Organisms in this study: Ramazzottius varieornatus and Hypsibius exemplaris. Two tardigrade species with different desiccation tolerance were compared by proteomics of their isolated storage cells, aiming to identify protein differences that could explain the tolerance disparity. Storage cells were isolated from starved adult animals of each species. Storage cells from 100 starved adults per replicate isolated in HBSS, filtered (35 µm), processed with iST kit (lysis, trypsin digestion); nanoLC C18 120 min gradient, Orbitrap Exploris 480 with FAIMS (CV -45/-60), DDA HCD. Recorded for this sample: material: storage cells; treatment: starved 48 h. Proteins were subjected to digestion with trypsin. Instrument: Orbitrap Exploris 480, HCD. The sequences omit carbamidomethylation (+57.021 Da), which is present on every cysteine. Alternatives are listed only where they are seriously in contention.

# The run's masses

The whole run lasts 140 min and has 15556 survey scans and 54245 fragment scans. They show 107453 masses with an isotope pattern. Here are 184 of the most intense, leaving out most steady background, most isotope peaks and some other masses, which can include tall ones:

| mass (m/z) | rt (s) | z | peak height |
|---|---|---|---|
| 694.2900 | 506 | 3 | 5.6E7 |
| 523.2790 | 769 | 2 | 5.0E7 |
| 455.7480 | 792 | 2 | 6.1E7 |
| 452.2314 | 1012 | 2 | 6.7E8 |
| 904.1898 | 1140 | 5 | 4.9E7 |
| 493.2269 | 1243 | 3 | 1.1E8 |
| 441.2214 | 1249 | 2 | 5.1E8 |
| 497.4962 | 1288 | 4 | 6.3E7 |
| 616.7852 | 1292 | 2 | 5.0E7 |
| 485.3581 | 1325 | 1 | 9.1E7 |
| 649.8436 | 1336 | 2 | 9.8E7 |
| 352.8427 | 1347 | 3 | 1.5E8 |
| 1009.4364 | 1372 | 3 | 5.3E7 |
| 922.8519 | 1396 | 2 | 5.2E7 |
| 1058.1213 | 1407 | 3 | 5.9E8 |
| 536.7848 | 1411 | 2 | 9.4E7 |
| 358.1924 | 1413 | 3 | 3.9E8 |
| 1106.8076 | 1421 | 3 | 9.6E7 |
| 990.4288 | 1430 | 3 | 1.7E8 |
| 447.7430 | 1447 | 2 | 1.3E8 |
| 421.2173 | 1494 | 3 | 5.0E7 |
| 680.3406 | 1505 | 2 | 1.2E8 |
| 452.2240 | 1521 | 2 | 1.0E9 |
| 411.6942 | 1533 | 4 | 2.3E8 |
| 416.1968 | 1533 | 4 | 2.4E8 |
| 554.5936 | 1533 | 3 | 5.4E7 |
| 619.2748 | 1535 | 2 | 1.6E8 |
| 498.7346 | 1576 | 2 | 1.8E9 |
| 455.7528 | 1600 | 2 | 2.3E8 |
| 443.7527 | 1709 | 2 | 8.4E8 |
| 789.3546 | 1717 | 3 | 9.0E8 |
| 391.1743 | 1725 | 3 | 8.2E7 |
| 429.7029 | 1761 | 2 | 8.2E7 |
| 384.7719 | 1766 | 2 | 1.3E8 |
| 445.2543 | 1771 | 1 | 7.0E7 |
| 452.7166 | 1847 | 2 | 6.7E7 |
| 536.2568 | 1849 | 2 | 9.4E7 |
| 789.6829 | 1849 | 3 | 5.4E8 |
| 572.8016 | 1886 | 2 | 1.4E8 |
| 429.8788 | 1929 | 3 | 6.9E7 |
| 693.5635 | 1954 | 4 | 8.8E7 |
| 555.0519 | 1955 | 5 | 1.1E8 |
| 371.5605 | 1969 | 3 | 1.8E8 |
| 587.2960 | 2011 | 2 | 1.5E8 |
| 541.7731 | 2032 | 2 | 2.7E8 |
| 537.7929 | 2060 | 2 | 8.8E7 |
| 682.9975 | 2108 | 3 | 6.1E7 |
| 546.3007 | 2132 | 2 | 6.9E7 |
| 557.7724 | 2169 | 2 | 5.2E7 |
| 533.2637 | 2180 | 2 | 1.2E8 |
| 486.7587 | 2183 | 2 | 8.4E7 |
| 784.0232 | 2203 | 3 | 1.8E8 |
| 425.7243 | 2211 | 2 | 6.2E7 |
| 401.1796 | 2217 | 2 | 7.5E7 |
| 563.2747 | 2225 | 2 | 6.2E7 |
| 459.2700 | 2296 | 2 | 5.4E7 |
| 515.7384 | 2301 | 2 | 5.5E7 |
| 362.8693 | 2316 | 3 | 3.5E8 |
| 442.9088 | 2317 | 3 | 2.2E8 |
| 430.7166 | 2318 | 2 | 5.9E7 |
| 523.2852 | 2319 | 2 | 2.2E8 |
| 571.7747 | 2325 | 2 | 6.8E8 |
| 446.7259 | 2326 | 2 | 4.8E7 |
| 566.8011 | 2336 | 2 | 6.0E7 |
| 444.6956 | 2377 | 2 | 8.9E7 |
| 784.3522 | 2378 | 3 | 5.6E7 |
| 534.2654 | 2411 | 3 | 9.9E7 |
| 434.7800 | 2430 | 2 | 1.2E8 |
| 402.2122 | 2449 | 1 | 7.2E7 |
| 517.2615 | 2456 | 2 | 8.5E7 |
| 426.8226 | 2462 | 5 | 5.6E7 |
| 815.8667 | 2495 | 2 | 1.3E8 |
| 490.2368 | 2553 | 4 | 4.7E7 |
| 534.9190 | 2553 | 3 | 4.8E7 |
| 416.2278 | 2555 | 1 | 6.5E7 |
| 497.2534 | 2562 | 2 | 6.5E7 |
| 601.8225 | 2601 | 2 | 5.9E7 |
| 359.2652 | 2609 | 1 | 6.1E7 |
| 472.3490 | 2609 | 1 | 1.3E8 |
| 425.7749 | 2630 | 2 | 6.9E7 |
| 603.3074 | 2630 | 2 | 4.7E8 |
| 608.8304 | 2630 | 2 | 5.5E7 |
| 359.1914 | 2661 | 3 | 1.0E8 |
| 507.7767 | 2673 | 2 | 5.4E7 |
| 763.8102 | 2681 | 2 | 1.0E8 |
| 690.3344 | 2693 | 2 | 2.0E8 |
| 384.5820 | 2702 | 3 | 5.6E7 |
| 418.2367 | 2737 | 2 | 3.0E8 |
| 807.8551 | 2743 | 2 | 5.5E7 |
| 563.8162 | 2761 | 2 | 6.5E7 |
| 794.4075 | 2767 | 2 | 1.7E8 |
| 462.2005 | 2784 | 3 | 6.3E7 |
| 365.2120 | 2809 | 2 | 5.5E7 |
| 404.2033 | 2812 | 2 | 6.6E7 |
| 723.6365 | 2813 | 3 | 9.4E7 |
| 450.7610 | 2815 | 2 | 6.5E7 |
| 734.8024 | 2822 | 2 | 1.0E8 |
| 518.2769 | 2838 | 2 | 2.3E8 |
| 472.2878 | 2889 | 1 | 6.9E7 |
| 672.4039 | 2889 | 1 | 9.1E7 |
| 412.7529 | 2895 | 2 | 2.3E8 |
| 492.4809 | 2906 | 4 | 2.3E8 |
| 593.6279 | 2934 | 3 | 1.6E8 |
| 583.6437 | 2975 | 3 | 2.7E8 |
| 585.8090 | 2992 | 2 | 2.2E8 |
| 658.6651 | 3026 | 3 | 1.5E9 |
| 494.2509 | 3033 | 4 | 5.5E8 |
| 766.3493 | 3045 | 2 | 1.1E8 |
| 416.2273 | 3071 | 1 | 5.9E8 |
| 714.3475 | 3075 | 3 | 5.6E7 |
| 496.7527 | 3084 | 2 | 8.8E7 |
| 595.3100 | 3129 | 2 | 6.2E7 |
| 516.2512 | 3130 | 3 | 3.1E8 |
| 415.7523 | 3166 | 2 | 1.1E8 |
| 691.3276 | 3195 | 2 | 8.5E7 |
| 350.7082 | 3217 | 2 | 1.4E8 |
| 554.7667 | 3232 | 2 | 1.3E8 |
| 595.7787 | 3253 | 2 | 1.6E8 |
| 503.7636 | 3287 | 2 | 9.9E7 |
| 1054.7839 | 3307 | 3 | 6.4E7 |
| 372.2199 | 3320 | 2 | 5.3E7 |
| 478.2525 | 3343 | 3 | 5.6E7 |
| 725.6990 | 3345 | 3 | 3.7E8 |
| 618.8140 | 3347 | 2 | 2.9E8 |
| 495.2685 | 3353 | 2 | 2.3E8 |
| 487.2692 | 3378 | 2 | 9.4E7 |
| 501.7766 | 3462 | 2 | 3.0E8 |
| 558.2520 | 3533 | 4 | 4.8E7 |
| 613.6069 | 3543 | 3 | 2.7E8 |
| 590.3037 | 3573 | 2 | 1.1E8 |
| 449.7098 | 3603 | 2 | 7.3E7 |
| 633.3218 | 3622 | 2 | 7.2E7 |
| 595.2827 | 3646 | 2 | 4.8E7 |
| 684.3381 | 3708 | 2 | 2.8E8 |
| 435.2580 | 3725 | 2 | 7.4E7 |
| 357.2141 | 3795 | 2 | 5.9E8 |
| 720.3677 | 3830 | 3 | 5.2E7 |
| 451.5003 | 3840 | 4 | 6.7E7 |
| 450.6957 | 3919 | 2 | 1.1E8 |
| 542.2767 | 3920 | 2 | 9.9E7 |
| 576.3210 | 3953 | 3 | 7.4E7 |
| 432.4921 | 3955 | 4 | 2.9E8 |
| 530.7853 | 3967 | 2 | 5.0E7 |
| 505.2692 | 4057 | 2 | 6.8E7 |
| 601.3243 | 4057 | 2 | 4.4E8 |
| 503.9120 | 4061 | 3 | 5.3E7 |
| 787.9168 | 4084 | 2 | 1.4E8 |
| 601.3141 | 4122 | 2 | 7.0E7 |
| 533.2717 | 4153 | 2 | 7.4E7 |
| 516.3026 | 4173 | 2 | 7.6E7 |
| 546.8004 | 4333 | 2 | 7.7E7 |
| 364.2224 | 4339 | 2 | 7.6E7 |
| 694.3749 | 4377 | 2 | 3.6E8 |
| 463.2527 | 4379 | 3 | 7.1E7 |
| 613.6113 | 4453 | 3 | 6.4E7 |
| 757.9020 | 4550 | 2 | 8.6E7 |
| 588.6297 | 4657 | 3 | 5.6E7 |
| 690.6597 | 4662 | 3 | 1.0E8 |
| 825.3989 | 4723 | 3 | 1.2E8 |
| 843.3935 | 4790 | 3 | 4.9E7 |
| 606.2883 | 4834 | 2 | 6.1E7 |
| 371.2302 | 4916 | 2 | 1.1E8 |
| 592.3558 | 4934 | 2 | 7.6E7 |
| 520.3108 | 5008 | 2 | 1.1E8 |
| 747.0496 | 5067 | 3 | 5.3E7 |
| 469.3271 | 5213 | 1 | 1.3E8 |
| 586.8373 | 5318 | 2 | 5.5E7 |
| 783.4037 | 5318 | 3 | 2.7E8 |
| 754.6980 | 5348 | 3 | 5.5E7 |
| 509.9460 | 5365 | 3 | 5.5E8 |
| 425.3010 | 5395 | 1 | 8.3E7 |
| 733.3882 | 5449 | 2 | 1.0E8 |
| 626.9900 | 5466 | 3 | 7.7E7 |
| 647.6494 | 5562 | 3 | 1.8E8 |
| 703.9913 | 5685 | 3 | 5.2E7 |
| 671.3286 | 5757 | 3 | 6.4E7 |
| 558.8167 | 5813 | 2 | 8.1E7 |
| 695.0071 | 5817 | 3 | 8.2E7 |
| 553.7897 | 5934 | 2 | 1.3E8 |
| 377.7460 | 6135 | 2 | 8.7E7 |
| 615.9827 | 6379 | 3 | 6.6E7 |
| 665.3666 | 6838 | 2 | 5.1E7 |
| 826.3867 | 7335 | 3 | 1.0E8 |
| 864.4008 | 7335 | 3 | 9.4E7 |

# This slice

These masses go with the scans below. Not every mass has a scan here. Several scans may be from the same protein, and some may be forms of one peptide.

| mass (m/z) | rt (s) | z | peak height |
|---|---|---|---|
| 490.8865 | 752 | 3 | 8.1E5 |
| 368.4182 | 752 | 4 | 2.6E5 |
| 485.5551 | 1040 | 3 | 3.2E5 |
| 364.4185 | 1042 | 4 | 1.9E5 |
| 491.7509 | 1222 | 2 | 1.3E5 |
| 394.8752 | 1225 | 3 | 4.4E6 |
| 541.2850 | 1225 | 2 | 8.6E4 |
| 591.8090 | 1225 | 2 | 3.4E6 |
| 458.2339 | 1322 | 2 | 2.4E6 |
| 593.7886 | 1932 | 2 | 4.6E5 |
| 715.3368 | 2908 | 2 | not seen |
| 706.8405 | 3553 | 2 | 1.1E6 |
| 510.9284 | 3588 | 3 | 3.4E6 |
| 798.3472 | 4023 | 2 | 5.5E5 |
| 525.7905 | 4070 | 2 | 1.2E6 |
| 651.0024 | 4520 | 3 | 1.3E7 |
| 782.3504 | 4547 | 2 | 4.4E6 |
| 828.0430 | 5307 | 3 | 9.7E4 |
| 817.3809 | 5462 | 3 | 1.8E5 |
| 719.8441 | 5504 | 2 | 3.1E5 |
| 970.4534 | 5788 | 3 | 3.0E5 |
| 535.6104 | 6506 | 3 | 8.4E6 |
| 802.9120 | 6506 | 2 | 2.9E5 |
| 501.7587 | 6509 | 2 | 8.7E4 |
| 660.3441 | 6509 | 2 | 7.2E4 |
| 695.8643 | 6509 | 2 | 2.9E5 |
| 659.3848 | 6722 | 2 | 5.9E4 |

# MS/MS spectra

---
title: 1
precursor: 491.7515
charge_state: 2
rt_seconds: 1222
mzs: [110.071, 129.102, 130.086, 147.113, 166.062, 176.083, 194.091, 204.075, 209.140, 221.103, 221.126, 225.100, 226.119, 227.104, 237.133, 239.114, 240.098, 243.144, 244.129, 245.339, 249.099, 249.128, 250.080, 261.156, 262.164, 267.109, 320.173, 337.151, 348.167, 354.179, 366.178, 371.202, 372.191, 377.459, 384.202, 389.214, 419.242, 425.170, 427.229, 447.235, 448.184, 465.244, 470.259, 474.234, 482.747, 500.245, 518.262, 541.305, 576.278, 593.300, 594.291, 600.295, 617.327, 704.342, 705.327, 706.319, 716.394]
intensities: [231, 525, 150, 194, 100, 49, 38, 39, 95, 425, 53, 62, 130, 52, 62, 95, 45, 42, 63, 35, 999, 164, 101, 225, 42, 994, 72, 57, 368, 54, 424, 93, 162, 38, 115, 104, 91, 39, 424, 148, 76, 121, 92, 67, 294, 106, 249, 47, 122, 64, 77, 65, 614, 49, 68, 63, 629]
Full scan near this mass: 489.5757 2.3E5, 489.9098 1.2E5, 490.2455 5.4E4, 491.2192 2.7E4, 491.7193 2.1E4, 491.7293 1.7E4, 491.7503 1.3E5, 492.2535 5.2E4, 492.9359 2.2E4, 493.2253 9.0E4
Peak labels: imm H (110.071), y1-H2O (129.102), y1-NH3 (130.086), y1 (147.113), int(HV-CO) (209.140), int(HV) (237.133), a2 (239.114), y2-H2O (243.144), y2-NH3 (244.129), b2-H2O (249.099), y2 (261.156), b2 (267.109), b3-H2O (348.167), b3 (366.178), y3-H2O (371.202), y3-NH3 (372.191), y3 (389.214), y7²⁺ (427.229), b4-H2O (447.235), b4 (465.244), precursor-H2O²⁺ (482.747), y4-H2O (500.245), y4 (518.262), b5-H2O (576.278), b5 (594.291), y5-NH3 (600.295), y5 (617.327), b6-H2O (704.342), b6-NH3 (705.327), y6 (716.394)
What it could be:
1) EHVVEQNK 0.99
Protein: 4-hydroxyphenylpyruvate dioxygenase (RvY_09880-1, A0A1D1VAW0)

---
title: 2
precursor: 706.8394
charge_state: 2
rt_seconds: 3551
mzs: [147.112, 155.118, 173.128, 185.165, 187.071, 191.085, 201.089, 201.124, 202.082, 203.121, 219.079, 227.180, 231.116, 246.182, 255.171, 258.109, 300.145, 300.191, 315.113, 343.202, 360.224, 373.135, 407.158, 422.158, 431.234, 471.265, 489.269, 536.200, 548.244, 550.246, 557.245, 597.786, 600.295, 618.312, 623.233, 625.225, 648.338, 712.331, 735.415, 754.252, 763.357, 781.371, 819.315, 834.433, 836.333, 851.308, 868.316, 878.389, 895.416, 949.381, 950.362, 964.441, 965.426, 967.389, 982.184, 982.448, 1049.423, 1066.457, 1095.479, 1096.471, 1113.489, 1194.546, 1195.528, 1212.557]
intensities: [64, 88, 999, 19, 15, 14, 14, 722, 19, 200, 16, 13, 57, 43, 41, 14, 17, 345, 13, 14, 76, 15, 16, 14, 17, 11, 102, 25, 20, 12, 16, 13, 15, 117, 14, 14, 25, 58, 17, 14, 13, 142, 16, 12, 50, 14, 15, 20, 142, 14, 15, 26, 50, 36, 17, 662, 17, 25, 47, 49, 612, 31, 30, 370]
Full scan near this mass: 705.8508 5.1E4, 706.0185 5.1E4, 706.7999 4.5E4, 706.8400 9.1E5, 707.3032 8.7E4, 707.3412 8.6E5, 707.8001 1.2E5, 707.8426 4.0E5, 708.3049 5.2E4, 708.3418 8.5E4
Peak labels: y1 (147.112), a2 (173.128), int(MS-CO) (191.085), b2 (201.124), int(SN) (202.082), int(VM-CO) (203.121), int(MS) (219.079), int(VM) (231.116), y2 (246.182), b3 (300.191), y3-NH3 (343.202), y3 (360.224), int(EEN) (373.135), int(NYE) (407.158), int(YEE) (422.158), b4 (431.234), y4 (489.269), int(NYEE) (536.200), y9-H2O²⁺ (548.244), y9²⁺ (557.245), y5-H2O (600.295), y5 (618.312), y6-H2O (763.357), y6 (781.371), y7-NH3 (878.389), y7 (895.416), y8-H2O (964.441), y8-NH3 (965.426), y8 (982.448), y9-H2O (1095.479), y9-NH3 (1096.471), y9 (1113.489), y10-H2O (1194.546), y10-NH3 (1195.528), y10 (1212.557)
What it could be:
1) SIVMSNYEENVK 0.99
Protein: 4-hydroxyphenylpyruvate dioxygenase (RvY_09880-1, A0A1D1VAW0)

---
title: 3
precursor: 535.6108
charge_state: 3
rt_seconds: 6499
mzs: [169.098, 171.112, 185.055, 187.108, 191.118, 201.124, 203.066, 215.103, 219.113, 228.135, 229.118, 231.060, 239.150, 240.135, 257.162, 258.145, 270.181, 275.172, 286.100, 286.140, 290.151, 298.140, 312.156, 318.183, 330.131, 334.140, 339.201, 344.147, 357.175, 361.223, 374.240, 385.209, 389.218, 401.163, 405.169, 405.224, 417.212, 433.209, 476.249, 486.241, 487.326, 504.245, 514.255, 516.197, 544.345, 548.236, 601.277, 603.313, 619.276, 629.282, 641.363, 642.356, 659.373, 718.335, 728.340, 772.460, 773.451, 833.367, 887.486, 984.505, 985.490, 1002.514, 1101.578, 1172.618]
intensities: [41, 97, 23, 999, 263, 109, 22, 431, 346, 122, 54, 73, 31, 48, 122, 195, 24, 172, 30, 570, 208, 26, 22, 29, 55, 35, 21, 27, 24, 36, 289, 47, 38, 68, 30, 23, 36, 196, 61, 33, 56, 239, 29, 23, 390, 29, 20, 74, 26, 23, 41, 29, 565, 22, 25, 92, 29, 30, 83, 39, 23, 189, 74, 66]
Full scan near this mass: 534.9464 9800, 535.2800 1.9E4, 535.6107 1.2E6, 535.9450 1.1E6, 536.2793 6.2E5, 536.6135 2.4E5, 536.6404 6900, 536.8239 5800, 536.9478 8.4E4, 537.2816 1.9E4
Peak labels: int(VA) (171.112), a2 (187.108), int(AF-CO) (191.118), int(DL-CO) (201.124), int(DD-CO) (203.066), b2 (215.103), int(AF) (219.113), int(VQ) (228.135), int(DL) (229.118), int(DD) (231.060), y2-H2O (257.162), a3 (258.145), int(GIV) (270.181), y2 (275.172), b3 (286.140), int(AFA) (290.151), int(VAF) (318.183), int(VDD) (330.131), int(DDL) (344.147), y3 (374.240), int(DGIV) (385.209), int(VAFA) (389.218), b4 (433.209), a5 (476.249), b5-H2O (486.241), y4 (487.326), b5 (504.245), y5 (544.345), b6 (603.313), y6-H2O (641.363), y6 (659.373), b7 (718.335), y7 (772.460), b8 (833.367), y8 (887.486), y9-H2O (984.505), y9-NH3 (985.490), y9 (1002.514), y10 (1101.578), y11 (1172.618)
What it could be:
1) DVAFAVDDLDGIVQK 0.99
Protein: 4-hydroxyphenylpyruvate dioxygenase (RvY_09880-1, A0A1D1VAW0)

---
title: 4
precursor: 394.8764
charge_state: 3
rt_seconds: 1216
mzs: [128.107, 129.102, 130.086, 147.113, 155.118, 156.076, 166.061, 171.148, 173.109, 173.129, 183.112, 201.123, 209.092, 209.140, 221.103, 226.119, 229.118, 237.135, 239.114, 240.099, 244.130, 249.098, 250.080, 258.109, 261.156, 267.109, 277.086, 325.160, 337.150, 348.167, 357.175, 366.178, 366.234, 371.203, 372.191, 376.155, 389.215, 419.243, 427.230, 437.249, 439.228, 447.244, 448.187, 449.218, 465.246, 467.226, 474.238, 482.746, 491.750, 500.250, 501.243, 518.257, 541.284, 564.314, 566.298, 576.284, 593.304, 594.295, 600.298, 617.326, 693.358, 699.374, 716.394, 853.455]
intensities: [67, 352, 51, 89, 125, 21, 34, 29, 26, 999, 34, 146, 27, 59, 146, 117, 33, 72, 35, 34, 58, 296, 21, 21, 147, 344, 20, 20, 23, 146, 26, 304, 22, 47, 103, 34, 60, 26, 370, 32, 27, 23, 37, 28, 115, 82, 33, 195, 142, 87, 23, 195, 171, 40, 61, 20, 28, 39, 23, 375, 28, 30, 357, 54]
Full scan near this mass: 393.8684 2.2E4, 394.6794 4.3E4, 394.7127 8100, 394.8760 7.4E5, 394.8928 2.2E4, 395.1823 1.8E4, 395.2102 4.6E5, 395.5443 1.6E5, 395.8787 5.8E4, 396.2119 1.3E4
Relative to scan 1, the neutral mass is about 200.12 Da heavier. Recurring here: scan 1's y1, y2, y3, y4, y5, y6 and y7²⁺. Shifted by that mass: scan 1's b2 to 467.226 (b4 here), b3 to 566.298 (b5 here).
Peak labels: y1-H2O (129.102), y1-NH3 (130.086), y1 (147.113), a2 (173.129), b2-H2O (183.112), b2 (201.123), int(HV-CO) (209.140), int(VE) (229.118), int(HV) (237.135), int(EH-CO) (239.114), int(EQ-H2O) (240.099), y2-NH3 (244.130), int(EH-H2O) (249.098), int(EQ) (258.109), y2 (261.156), int(EH) (267.109), int(VEH-H2O) (348.167), int(VEQ) (357.175), int(VEH) (366.178), y3-H2O (371.203), y3-NH3 (372.191), y3 (389.215), y7²⁺ (427.230), a4 (439.228), b4-H2O (449.218), int(VEHV) (465.246), b4 (467.226), y8-H2O²⁺ (482.746), y8²⁺ (491.750), y4-H2O (500.250), y4 (518.257), y9²⁺ (541.284), b5 (566.298), y5-NH3 (600.298), y5 (617.326), y6-NH3 (699.374), y6 (716.394), y7 (853.455)
What it could be:
1) TVEHVVEQNK 0.99
Protein: 4-hydroxyphenylpyruvate dioxygenase (RvY_09880-1, A0A1D1VAW0)

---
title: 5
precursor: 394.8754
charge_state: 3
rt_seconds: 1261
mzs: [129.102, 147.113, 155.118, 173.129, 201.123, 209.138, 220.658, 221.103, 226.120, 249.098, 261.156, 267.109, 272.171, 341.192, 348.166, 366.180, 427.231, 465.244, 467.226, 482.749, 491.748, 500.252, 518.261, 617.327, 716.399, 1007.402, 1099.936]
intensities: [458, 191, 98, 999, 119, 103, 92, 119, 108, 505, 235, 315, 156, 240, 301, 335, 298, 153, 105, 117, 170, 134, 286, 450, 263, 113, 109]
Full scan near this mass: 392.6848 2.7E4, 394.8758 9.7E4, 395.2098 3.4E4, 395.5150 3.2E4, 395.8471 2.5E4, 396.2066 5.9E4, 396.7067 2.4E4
Same precursor as scan 4. Shared peaks include scan 4's b4, y1, y2, y4, y5, y6, y7²⁺ and y8²⁺.
Peak labels: y1-H2O (129.102), y1 (147.113), a2 (173.129), b2 (201.123), int(EH-H2O) (249.098), y2 (261.156), int(EH) (267.109), int(VEH-H2O) (348.166), int(VEH) (366.180), y7²⁺ (427.231), int(VEHV) (465.244), b4 (467.226), y8-H2O²⁺ (482.749), y8²⁺ (491.748), y4-H2O (500.252), y4 (518.261), y5 (617.327), y6 (716.399)
What it could be:
1) TVEHVVEQNK 0.99
Protein: 4-hydroxyphenylpyruvate dioxygenase (RvY_09880-1, A0A1D1VAW0)

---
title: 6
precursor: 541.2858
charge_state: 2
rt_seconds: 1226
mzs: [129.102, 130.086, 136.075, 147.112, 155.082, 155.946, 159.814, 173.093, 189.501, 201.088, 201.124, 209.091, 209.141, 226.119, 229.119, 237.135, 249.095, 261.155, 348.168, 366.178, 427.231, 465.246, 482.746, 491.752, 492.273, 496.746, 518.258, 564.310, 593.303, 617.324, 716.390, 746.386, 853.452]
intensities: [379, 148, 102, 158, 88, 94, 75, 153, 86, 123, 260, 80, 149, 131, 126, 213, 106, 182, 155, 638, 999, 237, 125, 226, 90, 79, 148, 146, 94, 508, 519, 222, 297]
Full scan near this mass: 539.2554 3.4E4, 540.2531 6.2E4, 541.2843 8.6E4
Compared with scan 1, the neutral mass is about 99.07 Da heavier. Recurring here: scan 1's y1, y2, y4, y5, y6 and y7²⁺. Shifted by that mass: scan 1's b2 to 366.178 (b3 here), b3 to 465.246 (b4 here), b4 to 564.310 (b5 here).
Peak labels: y1-H2O (129.102), y1-NH3 (130.086), y1 (147.112), a2 (201.124), int(HV-CO) (209.141), b2 (229.119), int(HV) (237.135), y2 (261.155), b3-H2O (348.168), b3 (366.178), y7²⁺ (427.231), b4 (465.246), y8-H2O²⁺ (482.746), y8²⁺ (491.752), y4 (518.258), b5 (564.310), y5 (617.324), y6 (716.390), y7 (853.452)
What it could be:
1) VEHVVEQNK 0.99
Protein: 4-hydroxyphenylpyruvate dioxygenase (RvY_09880-1, A0A1D1VAW0)

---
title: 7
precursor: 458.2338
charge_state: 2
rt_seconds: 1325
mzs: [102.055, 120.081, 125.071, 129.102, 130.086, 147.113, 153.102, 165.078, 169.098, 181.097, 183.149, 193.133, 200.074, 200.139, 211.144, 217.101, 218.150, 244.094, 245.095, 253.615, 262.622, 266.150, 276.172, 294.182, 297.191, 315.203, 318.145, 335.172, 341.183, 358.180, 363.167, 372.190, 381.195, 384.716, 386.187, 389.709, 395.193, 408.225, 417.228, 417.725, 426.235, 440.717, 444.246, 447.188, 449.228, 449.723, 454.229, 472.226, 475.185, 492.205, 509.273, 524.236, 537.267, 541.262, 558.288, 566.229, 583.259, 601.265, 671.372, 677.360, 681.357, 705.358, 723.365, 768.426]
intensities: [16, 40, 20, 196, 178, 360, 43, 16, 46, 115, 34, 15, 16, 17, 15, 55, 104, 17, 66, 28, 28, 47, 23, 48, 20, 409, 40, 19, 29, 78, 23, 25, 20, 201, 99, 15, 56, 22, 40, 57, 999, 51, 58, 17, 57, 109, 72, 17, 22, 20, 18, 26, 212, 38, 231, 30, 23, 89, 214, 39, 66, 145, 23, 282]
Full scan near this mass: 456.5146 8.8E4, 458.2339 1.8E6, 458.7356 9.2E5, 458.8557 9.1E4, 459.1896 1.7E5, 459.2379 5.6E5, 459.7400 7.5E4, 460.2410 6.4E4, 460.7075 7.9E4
Peak labels: imm E (102.055), y1-H2O (129.102), y1-NH3 (130.086), y1 (147.113), int(PA) (169.098), b2-CH4SO (181.097), int(PI-CO) (183.149), y2-H2O (200.139), int(PI) (211.144), a2 (217.101), y2 (218.150), int(NE) (244.094), b2 (245.095), b3-CH4SO (294.182), y3-H2O (297.191), y3 (315.203), b3 (358.180), y7²⁺ (384.716), b4-CH4SO (408.225), y4-H2O (426.235), y4 (444.246), precursor-H2O²⁺ (449.228), precursor-NH3²⁺ (449.723), int(PINE) (454.229), b4 (472.226), b5-CH4SO (537.267), y5-NH3 (541.262), y5 (558.288), b5-H2O (583.259), b5 (601.265), y6 (671.372), b7-CH4SO (705.358), y7 (768.426)
What it could be:
1) M(+15.99)PINEPAK 0.99
Protein: 4-hydroxyphenylpyruvate dioxygenase (RvY_09880-1, A0A1D1VAW0)

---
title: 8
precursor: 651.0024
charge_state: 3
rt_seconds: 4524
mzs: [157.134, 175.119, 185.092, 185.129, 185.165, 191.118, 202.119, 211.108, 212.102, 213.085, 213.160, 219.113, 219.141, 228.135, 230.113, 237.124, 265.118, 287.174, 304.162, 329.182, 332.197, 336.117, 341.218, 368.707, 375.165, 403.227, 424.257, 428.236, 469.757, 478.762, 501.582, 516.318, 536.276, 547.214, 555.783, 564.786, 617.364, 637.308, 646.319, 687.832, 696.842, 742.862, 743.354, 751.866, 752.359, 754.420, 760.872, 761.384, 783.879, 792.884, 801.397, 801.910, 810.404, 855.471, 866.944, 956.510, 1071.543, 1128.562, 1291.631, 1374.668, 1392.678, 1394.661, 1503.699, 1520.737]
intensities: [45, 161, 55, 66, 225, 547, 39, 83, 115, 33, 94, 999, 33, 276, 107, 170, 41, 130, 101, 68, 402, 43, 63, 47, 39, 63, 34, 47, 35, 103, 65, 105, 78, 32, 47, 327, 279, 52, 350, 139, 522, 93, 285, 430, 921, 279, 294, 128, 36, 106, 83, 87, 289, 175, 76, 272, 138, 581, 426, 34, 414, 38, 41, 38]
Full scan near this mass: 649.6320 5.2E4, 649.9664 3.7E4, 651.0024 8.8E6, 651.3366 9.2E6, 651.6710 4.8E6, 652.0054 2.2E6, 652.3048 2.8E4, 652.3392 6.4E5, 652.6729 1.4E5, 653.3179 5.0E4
Peak labels: int(AI-CO) (157.134), y1 (175.119), int(AI) (185.129), int(IV-CO) (185.165), a2 (191.118), y3²⁺ (202.119), int(QT-H2O) (212.102), int(IV) (213.160), b2 (219.113), int(VQ) (228.135), int(QT) (230.113), int(TY-CO) (237.124), int(TY) (265.118), y2 (304.162), int(VQT) (329.182), b3 (332.197), int(YGD) (336.117), int(IVQ) (341.218), y6-H2O²⁺ (368.707), y3 (403.227), y7²⁺ (428.236), y8-H2O²⁺ (469.757), y8²⁺ (478.762), y4 (516.318), y9²⁺ (536.276), y10-H2O²⁺ (555.783), y10²⁺ (564.786), y5 (617.364), y11-H2O²⁺ (637.308), y11²⁺ (646.319), y12-H2O²⁺ (687.832), y12²⁺ (696.842), y13-H2O²⁺ (751.866), y13-NH3²⁺ (752.359), y6 (754.420), y13²⁺ (760.872), y14-H2O²⁺ (801.397), y14²⁺ (810.404), y7 (855.471), y15²⁺ (866.944), y8 (956.510), y9 (1071.543), y10 (1128.562), y11 (1291.631), y12-H2O (1374.668), y12 (1392.678), y13-NH3 (1503.699), y13 (1520.737)
What it could be:
1) FAIVQTYGDTTHTLVER 0.99
Protein: 4-hydroxyphenylpyruvate dioxygenase (RvY_09880-1, A0A1D1VAW0)

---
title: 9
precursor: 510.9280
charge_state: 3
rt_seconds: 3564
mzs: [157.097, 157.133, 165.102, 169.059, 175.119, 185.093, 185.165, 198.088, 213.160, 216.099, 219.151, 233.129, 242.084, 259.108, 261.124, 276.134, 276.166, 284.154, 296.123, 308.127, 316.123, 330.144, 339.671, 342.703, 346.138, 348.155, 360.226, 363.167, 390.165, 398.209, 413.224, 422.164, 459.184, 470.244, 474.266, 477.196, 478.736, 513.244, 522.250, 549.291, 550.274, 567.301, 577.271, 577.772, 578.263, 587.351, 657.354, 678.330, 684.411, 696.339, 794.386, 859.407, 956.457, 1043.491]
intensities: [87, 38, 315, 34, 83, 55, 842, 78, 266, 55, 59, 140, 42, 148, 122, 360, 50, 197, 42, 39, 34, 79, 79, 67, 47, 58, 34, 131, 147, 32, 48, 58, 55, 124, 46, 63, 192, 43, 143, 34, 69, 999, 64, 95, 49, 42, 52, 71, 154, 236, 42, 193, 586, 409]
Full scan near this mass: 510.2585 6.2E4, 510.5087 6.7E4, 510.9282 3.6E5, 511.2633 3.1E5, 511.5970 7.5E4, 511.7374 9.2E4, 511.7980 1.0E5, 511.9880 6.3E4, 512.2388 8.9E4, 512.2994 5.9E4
Peak labels: int(SP-CO) (157.097), y1 (175.119), int(SP) (185.093), a2 (185.165), int(QS-H2O) (198.088), b2 (213.160), int(QS) (216.099), int(PY-CO) (233.129), int(PY) (261.124), int(FQ) (276.134), y2 (276.166), y5²⁺ (284.154), int(SPY-H2O) (330.144), y6-H2O²⁺ (339.671), int(SPY) (348.155), b3 (360.226), int(FQS) (363.167), int(PYE) (390.165), y3 (413.224), y4 (470.244), int(SPYE) (477.196), y8²⁺ (478.736), y9-H2O²⁺ (513.244), y9²⁺ (522.250), y5-H2O (549.291), y5-NH3 (550.274), y5 (567.301), y10-H2O²⁺ (577.271), y10-NH3²⁺ (577.772), y6-H2O (678.330), y6 (696.339), y7 (859.407), y8 (956.457), y9 (1043.491)
What it could be:
1) LVFQSPYEPGHTR 0.99
Protein: 4-hydroxyphenylpyruvate dioxygenase (RvY_09880-1, A0A1D1VAW0)

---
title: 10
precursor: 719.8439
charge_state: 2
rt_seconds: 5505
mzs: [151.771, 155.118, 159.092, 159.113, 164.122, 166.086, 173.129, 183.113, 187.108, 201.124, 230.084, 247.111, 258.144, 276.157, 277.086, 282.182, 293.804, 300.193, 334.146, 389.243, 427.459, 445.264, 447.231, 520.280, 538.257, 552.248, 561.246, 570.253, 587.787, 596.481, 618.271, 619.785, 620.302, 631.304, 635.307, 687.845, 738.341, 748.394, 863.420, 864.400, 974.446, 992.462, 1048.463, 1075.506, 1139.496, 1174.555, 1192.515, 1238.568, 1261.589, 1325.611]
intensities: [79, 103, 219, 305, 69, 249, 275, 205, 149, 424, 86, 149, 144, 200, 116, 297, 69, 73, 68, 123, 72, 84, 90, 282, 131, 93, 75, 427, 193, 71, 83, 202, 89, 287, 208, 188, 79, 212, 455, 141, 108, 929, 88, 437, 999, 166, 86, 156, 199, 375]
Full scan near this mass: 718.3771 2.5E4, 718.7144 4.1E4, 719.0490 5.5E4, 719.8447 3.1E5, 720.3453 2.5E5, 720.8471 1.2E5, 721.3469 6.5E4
Peak labels: int(SV-CO) (159.113), a2 (173.129), b2-H2O (183.113), int(SV) (187.108), b2 (201.124), int(VM(+15.99)) (247.111), y2-H2O (258.144), y2 (276.157), int(M(+15.99)E) (277.086), b3-H2O (282.182), b3 (300.193), int(SVM(+15.99)) (334.146), y3 (389.243), b4 (447.231), y4 (520.280), y9-CH4SO²⁺ (538.257), y9-H2O²⁺ (561.246), y9²⁺ (570.253), y10-CH4SO²⁺ (587.787), y10²⁺ (619.785), y5 (635.307), precursor-CH4SO²⁺ (687.845), y6 (748.394), y7 (863.420), y8-H2O (974.446), y8 (992.462), y9-CH4SO (1075.506), y9 (1139.496), y10 (1238.568), y11 (1325.611)
What it could be:
1) ISVM(+15.99)EDLDMLEK 0.99
Protein: 4-hydroxyphenylpyruvate dioxygenase (RvY_09880-1, A0A1D1VAW0)

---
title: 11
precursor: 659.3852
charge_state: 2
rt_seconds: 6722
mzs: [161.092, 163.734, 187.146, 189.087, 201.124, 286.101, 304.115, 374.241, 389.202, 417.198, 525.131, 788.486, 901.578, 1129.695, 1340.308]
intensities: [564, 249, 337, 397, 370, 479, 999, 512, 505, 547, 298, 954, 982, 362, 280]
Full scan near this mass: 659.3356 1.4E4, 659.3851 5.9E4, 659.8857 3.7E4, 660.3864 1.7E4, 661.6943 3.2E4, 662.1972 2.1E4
Peak labels: a2 (161.092), b2 (189.087), int(IS) (201.124), b3-H2O (286.101), b3 (304.115), y3 (374.241), a4 (389.202), b4 (417.198), y7 (788.486), y8 (901.578), y10 (1129.695)
What it could be:
1) TSDIISTIINLK 0.90
Protein: 4-hydroxyphenylpyruvate dioxygenase (RvY_09880-1, A0A1D1VAW0)

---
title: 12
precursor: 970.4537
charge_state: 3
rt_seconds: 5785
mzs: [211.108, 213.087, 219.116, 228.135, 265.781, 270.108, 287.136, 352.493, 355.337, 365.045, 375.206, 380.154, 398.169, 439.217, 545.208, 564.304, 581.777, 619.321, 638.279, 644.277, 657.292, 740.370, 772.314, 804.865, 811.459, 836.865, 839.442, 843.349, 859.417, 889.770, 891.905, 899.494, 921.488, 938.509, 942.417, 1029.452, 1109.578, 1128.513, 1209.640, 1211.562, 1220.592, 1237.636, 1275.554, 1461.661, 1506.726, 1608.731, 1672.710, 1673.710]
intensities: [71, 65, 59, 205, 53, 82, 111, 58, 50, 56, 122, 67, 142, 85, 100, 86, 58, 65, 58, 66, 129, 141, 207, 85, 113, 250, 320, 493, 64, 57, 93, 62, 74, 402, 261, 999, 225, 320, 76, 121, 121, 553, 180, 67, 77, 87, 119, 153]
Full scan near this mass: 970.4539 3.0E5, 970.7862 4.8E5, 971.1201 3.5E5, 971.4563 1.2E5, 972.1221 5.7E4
Peak labels: b2-NH3 (211.108), int(PD) (213.087), b2 (228.135), int(PDG) (270.108), b3 (375.206), int(QPDG) (398.169), y3 (439.217), b11²⁺ (619.321), y10²⁺ (638.279), y4 (657.292), b6 (740.370), y5 (772.314), y14-CH4SO²⁺ (804.865), y14²⁺ (836.865), b7 (839.442), y6 (843.349), b8-NH3 (921.488), b8 (938.509), y7 (942.417), y8 (1029.452), b10 (1109.578), y9 (1128.513), a11 (1209.640), y10-CH4SO (1211.562), b11-NH3 (1220.592), b11 (1237.636), y10 (1275.554), b14 (1506.726), y14 (1672.710), y14+i (1673.710)
What it could be:
1) LNFIDHVVGNQPDGQM(+15.99)VSVADW(+31.99)YEK 0.90
Protein: 4-hydroxyphenylpyruvate dioxygenase (RvY_09880-1, A0A1D1VAW0)

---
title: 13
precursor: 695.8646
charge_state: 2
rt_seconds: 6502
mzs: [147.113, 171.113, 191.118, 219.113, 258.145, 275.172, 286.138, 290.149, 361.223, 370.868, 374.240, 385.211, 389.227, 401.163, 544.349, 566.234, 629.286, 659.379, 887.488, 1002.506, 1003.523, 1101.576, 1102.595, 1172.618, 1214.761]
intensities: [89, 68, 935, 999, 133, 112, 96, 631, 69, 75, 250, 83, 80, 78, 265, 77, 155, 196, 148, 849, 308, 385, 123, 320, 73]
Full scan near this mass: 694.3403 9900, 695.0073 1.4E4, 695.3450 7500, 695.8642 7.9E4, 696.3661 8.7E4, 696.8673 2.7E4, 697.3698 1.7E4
Against scan 3, this peptide measures about 214.10 Da lighter. The peaks in common include scan 3's y2, y3, y5, y6, y8, y9, y10 and y11. Shifted by that mass: scan 3's b4 to 219.113 (b2 here), b5 to 290.149 (b3 here).
Peak labels: y1 (147.113), int(AV) (171.113), a2 (191.118), b2 (219.113), y2-NH3 (258.145), y2 (275.172), int(AVD) (286.138), b3 (290.149), y3 (374.240), int(DGIV) (385.211), y5 (544.349), y6 (659.379), y8 (887.488), y9 (1002.506), y10 (1101.576), y11 (1172.618)
What it could be:
1) AFAVDDLDGIVQK 0.99
Protein: 4-hydroxyphenylpyruvate dioxygenase (RvY_09880-1, A0A1D1VAW0)

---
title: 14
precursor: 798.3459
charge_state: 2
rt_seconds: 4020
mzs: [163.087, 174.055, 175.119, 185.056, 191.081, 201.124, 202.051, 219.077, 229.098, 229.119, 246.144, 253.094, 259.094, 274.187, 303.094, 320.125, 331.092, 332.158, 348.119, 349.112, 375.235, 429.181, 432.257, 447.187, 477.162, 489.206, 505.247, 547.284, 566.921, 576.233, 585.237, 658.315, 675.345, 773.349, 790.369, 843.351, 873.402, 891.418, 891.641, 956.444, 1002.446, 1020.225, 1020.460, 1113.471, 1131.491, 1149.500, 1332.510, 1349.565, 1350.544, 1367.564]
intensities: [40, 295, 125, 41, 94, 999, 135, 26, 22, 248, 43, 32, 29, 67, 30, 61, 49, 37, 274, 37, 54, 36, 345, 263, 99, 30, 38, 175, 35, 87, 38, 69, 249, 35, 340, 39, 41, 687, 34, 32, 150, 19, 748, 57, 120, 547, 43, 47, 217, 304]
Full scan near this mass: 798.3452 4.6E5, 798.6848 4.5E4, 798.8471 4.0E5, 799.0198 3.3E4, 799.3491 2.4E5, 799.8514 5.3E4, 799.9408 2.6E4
Peak labels: y1 (175.119), a2 (201.124), b2 (229.119), int(EE) (259.094), y2 (274.187), int(W(+31.99)E-CO) (320.125), int(IW(+31.99)) (332.158), int(W(+31.99)E) (348.119), y3 (375.235), b3-H2O (429.181), y4 (432.257), b3 (447.187), int(W(+31.99)EE) (477.162), y5 (547.284), b4 (576.233), y6-NH3 (658.315), y6 (675.345), y7-NH3 (773.349), y7 (790.369), y8-H2O (873.402), y8 (891.418), y9-H2O (1002.446), y9 (1020.460), y10-H2O (1131.491), y10 (1149.500), y11-H2O (1349.565), y11-NH3 (1350.544), y11 (1367.564)
What it could be:
1) DIW(+31.99)EETDQDGTVR 0.90
Protein: 4-hydroxyphenylpyruvate dioxygenase (RvY_09880-1, A0A1D1VAW0)

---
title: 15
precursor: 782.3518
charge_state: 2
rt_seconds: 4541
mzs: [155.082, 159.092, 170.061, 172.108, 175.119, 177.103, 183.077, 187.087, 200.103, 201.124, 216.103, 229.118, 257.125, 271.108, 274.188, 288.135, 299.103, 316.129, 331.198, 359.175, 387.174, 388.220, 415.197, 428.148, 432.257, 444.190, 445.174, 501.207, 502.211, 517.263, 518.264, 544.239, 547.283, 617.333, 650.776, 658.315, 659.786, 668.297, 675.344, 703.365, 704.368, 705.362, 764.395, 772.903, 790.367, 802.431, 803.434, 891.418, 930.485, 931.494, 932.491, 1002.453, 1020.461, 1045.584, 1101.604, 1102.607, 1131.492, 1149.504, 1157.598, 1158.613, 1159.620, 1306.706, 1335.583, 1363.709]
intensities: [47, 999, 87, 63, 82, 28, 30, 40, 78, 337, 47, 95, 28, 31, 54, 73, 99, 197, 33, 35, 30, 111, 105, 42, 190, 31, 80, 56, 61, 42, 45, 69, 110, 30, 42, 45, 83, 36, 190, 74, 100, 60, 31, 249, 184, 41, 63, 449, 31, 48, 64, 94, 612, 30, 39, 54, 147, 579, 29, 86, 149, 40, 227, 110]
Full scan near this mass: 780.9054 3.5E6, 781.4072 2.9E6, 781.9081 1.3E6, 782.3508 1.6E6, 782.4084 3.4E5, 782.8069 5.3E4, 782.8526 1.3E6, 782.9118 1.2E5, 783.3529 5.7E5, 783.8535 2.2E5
Compared with scan 14, the neutral mass is about 31.99 Da lighter. The peaks in common include that scan's y2, y4, y5, y6, y7, y8, y9 and y10. Shifted by that mass: that scan's b3 to 415.197, b4 to 544.239, y11 to 1335.583.
Peak labels: imm W (159.092), y1 (175.119), a2 (201.124), b2 (229.118), y2 (274.188), int(WE-CO) (288.135), int(WE) (316.129), y7-NH3²⁺ (387.174), b3 (415.197), y4 (432.257), int(WEE) (445.174), b4 (544.239), y5 (547.283), y6-NH3 (658.315), y11-NH3²⁺ (659.786), y11²⁺ (668.297), y6 (675.344), y7 (790.367), y8 (891.418), y9-H2O (1002.453), y9 (1020.461), y10-H2O (1131.492), y10 (1149.504), y11 (1335.583)
What it could be:
1) DIWEETDQDGTVR 0.99
Protein: 4-hydroxyphenylpyruvate dioxygenase (RvY_09880-1, A0A1D1VAW0)
Further peaks fit a co-eluting peptide: QAGFGGLQVSVEGPSK (2+), giving b2 (200.103), b3 (257.125), y3 (331.198), y4 (388.220), y5 (517.263), y7 (703.365), y8 (802.431), y9 (930.485)

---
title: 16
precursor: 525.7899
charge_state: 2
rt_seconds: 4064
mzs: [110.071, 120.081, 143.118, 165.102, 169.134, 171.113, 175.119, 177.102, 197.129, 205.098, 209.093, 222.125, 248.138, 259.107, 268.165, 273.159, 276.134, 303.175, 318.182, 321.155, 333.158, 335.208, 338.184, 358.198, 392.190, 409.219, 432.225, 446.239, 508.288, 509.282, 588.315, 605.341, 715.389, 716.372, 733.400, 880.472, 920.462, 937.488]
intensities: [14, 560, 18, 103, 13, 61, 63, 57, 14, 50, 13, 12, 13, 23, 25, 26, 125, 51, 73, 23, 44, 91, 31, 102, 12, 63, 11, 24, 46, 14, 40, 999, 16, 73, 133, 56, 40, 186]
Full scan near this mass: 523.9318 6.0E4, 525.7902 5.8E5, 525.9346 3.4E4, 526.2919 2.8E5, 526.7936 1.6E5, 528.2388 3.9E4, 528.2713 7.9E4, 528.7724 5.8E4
Peak labels: imm F (120.081), a2 (143.118), int(PV-CO) (169.134), b2 (171.113), y1 (175.119), int(GF-CO) (177.102), int(PV) (197.129), int(GF) (205.098), int(FQ-CO) (248.138), int(PVA) (268.165), int(FQ) (276.134), y5²⁺ (303.175), b3 (318.182), y2-NH3 (321.155), int(GFQ) (333.158), y2 (338.184), y3-NH3 (392.190), y3 (409.219), y7-NH3²⁺ (432.225), b4 (446.239), y4 (508.288), y5-NH3 (588.315), y5 (605.341), y6-NH3 (716.372), y6 (733.400), y7 (880.472), y8-NH3 (920.462), y8 (937.488)
What it could be:
1) LGFQPVAYR 0.99
Protein: 4-hydroxyphenylpyruvate dioxygenase (RvY_09880-1, A0A1D1VAW0)

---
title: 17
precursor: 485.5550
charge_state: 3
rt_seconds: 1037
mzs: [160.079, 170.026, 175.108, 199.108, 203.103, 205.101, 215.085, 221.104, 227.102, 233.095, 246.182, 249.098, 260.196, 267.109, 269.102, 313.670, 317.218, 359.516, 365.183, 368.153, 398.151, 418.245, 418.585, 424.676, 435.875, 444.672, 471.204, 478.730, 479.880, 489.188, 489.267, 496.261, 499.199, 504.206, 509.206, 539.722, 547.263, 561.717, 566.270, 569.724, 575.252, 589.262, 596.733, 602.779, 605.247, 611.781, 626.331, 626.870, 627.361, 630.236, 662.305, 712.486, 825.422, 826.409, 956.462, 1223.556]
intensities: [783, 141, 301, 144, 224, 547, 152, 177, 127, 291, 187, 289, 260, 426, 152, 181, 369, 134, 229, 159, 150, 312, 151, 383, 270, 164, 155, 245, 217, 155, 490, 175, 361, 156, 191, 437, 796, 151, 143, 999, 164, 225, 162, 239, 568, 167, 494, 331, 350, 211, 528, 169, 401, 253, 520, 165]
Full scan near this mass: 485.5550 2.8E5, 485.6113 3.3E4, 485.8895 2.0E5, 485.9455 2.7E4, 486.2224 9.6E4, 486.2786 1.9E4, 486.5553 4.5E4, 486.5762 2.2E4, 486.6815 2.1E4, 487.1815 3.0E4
Peak labels: a2 (205.101), b2-H2O (215.085), b2 (233.095), y2 (246.182), int(EH-H2O) (249.098), int(EH) (267.109), y6²⁺ (313.670), y3 (317.218), int(EHM) (398.151), a4 (471.204), y9²⁺ (478.730), precursor-NH3³⁺ (479.880), y5 (489.267), b4 (499.199), y10²⁺ (547.263), b10²⁺ (569.724), b11-NH3²⁺ (596.733), y11-H2O²⁺ (602.779), b11²⁺ (605.247), y11²⁺ (611.781), y6 (626.331), b5 (630.236), y12²⁺ (662.305), y8 (825.422), y9 (956.462)
What it could be:
1) MTEHMAQHGDAVK 0.99
Protein: 4-hydroxyphenylpyruvate dioxygenase (RvY_09880-1, A0A1D1VAW0)

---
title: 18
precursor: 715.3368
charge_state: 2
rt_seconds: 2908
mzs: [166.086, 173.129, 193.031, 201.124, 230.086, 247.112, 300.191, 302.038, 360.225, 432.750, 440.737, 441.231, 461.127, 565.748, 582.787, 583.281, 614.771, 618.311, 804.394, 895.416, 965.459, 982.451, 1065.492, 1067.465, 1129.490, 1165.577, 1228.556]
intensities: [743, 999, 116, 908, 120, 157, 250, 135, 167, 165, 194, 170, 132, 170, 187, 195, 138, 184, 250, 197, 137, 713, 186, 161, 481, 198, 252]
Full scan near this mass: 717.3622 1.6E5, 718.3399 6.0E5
Peak labels: a2 (173.129), b2 (201.124), int(VM(+15.99)) (247.112), b3 (300.191), y3 (360.225), y5 (618.311), y7 (895.416), y8 (982.451), y9-CH4SO (1065.492), y9 (1129.490), y10 (1228.556)
What it could be:
1) SIVM(+15.99)SNYEENVK isolated at M+1 0.99
Protein: 4-hydroxyphenylpyruvate dioxygenase (RvY_09880-1, A0A1D1VAW0)

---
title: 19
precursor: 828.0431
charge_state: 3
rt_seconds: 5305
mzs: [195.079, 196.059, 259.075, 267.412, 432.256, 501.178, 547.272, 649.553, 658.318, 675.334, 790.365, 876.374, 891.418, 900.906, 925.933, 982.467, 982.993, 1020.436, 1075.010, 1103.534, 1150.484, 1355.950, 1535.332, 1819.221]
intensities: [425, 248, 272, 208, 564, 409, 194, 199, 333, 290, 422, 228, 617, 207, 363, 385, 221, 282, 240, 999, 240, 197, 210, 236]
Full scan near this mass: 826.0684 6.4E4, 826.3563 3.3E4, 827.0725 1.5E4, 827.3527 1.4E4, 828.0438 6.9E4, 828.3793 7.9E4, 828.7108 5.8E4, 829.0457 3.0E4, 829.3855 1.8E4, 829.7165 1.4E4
Peak labels: b2-H2O (259.075), y4 (432.256), b5-H2O (501.178), y6-NH3 (658.318), y6 (675.334), y7 (790.365), y8 (891.418), y15²⁺ (925.933), y16²⁺ (982.467), y18²⁺ (1075.010), y19²⁺ (1103.534)
What it could be:
1) EM(+15.99)GGQIVRDIW(+31.99)EETDQDGTVR 0.35
Protein: 4-hydroxyphenylpyruvate dioxygenase (RvY_09880-1, A0A1D1VAW0), if the peptide is right

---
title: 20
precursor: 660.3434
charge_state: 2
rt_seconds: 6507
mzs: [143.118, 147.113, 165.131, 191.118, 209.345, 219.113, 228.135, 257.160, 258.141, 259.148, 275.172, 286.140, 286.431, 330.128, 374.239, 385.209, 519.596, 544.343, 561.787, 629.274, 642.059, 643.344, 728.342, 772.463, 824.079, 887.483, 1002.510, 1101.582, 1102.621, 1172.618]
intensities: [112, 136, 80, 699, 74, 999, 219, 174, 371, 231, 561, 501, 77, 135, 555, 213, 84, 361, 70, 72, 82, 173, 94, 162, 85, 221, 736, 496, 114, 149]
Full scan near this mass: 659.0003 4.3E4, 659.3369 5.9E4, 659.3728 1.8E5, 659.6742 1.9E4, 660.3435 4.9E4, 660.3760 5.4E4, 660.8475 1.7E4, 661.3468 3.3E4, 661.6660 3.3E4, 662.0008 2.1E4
Against scan 13, this peptide measures about 71.04 Da lighter. The two peak together, so the shorter may have broken off the longer in the ion source. The peaks in common include scan 13's y1, y2, y3, y5, y8, y9, y10 and y11. Moved by the same mass: scan 13's b3 to 219.113 (b2 here).
Peak labels: y1 (147.113), a2 (191.118), b2 (219.113), int(VQ) (228.135), y2-H2O (257.160), y2 (275.172), int(AVD) (286.140), int(VDD) (330.128), y3 (374.239), int(DGIV) (385.209), y5 (544.343), y7 (772.463), y8 (887.483), y9 (1002.510), y10 (1101.582), y11 (1172.618)
What it could be:
1) FAVDDLDGIVQK 0.99
Protein: 4-hydroxyphenylpyruvate dioxygenase (RvY_09880-1, A0A1D1VAW0)

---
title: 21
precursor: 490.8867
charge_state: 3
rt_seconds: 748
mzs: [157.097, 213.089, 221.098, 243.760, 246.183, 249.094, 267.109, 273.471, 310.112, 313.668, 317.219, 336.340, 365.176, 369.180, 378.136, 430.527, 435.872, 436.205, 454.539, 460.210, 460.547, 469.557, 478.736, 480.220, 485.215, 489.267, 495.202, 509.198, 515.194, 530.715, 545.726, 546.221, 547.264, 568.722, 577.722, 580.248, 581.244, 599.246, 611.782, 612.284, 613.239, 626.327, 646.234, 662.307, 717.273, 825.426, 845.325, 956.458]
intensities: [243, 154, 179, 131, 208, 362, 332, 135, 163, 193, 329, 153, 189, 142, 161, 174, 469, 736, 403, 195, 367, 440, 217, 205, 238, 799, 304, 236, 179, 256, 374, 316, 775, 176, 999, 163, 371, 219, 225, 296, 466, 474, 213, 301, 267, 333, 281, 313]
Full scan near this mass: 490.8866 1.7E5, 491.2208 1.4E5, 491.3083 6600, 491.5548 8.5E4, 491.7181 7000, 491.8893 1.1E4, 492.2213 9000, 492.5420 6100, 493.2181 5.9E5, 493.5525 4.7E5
Against scan 17, the neutral mass is about 16.00 Da heavier. Shared peaks include scan 17's y6, y6²⁺, y8, y9, y9²⁺, y10²⁺, y11²⁺ and y12²⁺. Moved by the same mass, divided by the ion's charge: that scan's b2 to 249.094, b4 to 515.194, b5 to 646.234, b10²⁺ to 577.722, b11²⁺ to 613.239.
Peak labels: a2 (221.098), y2 (246.183), b2 (249.094), int(EH) (267.109), y6²⁺ (313.668), y3 (317.219), y7-NH3²⁺ (369.180), b3 (378.136), precursor-CH4SO³⁺ (469.557), y9²⁺ (478.736), precursor-NH3³⁺ (485.215), y5 (489.267), b4 (515.194), y10²⁺ (547.264), b10-H2O²⁺ (568.722), b10²⁺ (577.722), y11²⁺ (611.782), y11²⁺+i (612.284), b11²⁺ (613.239), y6 (626.327), b5 (646.234), y12²⁺ (662.307), b6 (717.273), y8 (825.426), b7 (845.325), y9 (956.458)
What it could be:
1) M(+15.99)TEHMAQHGDAVK 0.99
Protein: 4-hydroxyphenylpyruvate dioxygenase (RvY_09880-1, A0A1D1VAW0)

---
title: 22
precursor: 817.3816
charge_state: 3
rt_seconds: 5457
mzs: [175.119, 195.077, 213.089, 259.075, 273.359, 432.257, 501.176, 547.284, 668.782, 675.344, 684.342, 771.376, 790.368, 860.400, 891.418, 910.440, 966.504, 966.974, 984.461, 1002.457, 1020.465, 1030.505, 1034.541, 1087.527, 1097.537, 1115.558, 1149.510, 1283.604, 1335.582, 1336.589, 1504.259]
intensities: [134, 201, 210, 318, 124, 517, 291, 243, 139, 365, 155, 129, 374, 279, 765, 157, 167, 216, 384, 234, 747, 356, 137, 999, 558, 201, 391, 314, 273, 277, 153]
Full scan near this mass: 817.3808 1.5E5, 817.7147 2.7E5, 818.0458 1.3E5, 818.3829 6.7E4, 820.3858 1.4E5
Relative to scan 15, this peptide measures about 886.43 Da heavier. Recurring here: that scan's y4, y5, y6, y7, y8, y9, y10 and y11. Moved by the same mass: scan 15's b2 to 1115.558 (b10 here).
Peak labels: y1 (175.119), b2-CH4SO (213.089), b2-H2O (259.075), y4 (432.257), b5-H2O (501.176), y5 (547.284), y6 (675.344), y7 (790.368), y14²⁺ (860.400), y8 (891.418), b9-H2O (984.461), b9 (1002.457), y9 (1020.465), y17²⁺ (1030.505), y19²⁺ (1087.527), b10-H2O (1097.537), b10 (1115.558), y10 (1149.510), y11 (1335.582), y11+i (1336.589)
What it could be:
1) EM(+15.99)GGQIVRDIWEETDQDGTVR 0.99
Protein: 4-hydroxyphenylpyruvate dioxygenase (RvY_09880-1, A0A1D1VAW0)

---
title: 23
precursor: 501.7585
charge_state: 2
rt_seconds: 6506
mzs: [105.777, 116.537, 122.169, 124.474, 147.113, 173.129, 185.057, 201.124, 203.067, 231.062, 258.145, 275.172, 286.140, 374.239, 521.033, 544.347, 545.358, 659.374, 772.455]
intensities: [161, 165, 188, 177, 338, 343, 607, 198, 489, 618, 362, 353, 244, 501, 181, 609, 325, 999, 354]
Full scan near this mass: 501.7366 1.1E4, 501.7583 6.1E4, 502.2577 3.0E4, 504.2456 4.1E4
Compared with scan 20, this peptide measures about 317.17 Da lighter. The two peak together, so the shorter may have broken off the longer in the ion source. The peaks in common include that scan's y1, y2, y3, y5 and y7.
Peak labels: y1 (147.113), a2 (203.067), b2 (231.062), y2-NH3 (258.145), y2 (275.172), int(LDG) (286.140), y3 (374.239), y5 (544.347), y6 (659.374), y7 (772.455)
What it could be:
1) DDLDGIVQK 0.99
Protein: 4-hydroxyphenylpyruvate dioxygenase (RvY_09880-1, A0A1D1VAW0)

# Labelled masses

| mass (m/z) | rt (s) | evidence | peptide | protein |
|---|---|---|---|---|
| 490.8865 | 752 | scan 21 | M(+15.99)TEHMAQHGDAVK | 4-hydroxyphenylpyruvate dioxygenase (A0A1D1VAW0) |
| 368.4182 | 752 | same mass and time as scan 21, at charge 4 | M(+15.99)TEHMAQHGDAVK | 4-hydroxyphenylpyruvate dioxygenase (A0A1D1VAW0) |
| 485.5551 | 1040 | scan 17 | MTEHMAQHGDAVK | 4-hydroxyphenylpyruvate dioxygenase (A0A1D1VAW0) |
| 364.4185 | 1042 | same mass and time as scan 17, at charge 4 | MTEHMAQHGDAVK | 4-hydroxyphenylpyruvate dioxygenase (A0A1D1VAW0) |
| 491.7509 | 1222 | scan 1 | EHVVEQNK | 4-hydroxyphenylpyruvate dioxygenase (A0A1D1VAW0) |
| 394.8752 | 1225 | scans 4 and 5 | TVEHVVEQNK | 4-hydroxyphenylpyruvate dioxygenase (A0A1D1VAW0) |
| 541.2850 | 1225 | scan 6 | VEHVVEQNK | 4-hydroxyphenylpyruvate dioxygenase (A0A1D1VAW0) |
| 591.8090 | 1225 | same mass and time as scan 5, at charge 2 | TVEHVVEQNK | 4-hydroxyphenylpyruvate dioxygenase (A0A1D1VAW0) |
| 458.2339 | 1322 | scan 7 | M(+15.99)PINEPAK | 4-hydroxyphenylpyruvate dioxygenase (A0A1D1VAW0) |
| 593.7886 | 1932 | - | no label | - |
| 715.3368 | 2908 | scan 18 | SIVM(+15.99)SNYEENVK isolated at M+1 | 4-hydroxyphenylpyruvate dioxygenase (A0A1D1VAW0) |
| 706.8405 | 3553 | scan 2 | SIVMSNYEENVK | 4-hydroxyphenylpyruvate dioxygenase (A0A1D1VAW0) |
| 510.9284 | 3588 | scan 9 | LVFQSPYEPGHTR | 4-hydroxyphenylpyruvate dioxygenase (A0A1D1VAW0) |
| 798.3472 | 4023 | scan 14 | DIW(+31.99)EETDQDGTVR | 4-hydroxyphenylpyruvate dioxygenase (A0A1D1VAW0) |
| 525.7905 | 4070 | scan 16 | LGFQPVAYR | 4-hydroxyphenylpyruvate dioxygenase (A0A1D1VAW0) |
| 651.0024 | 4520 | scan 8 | FAIVQTYGDTTHTLVER | 4-hydroxyphenylpyruvate dioxygenase (A0A1D1VAW0) |
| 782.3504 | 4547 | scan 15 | DIWEETDQDGTVR | 4-hydroxyphenylpyruvate dioxygenase (A0A1D1VAW0) |
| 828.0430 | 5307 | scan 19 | EM(+15.99)GGQIVRDIW(+31.99)EETDQDGTVR (only a guess) | 4-hydroxyphenylpyruvate dioxygenase (A0A1D1VAW0), if the peptide is right |
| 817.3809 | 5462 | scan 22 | EM(+15.99)GGQIVRDIWEETDQDGTVR | 4-hydroxyphenylpyruvate dioxygenase (A0A1D1VAW0) |
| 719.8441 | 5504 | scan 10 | ISVM(+15.99)EDLDMLEK | 4-hydroxyphenylpyruvate dioxygenase (A0A1D1VAW0) |
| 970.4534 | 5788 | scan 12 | LNFIDHVVGNQPDGQM(+15.99)VSVADW(+31.99)YEK | 4-hydroxyphenylpyruvate dioxygenase (A0A1D1VAW0) |
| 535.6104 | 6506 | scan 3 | DVAFAVDDLDGIVQK | 4-hydroxyphenylpyruvate dioxygenase (A0A1D1VAW0) |
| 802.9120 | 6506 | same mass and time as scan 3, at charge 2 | DVAFAVDDLDGIVQK | 4-hydroxyphenylpyruvate dioxygenase (A0A1D1VAW0) |
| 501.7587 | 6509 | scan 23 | DDLDGIVQK | 4-hydroxyphenylpyruvate dioxygenase (A0A1D1VAW0) |
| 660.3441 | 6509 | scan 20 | FAVDDLDGIVQK | 4-hydroxyphenylpyruvate dioxygenase (A0A1D1VAW0) |
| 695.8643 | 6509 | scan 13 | AFAVDDLDGIVQK | 4-hydroxyphenylpyruvate dioxygenase (A0A1D1VAW0) |
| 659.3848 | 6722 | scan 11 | TSDIISTIINLK | 4-hydroxyphenylpyruvate dioxygenase (A0A1D1VAW0) |

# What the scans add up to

- Scans 1, 2, 3, 4, 5, 6, 7, 8, 9, 10, 11, 12, 13, 14, 15, 16, 17, 18, 20, 21, 22 and 23: 18 peptides of 4-hydroxyphenylpyruvate dioxygenase (RvY_09880-1, A0A1D1VAW0). These scans cover residues 40-48, 57-66, 69-109, 112-149, 179-203, 227-246, 272-283 and 309-320 of its 382 residues. Scan 19 may belong here too.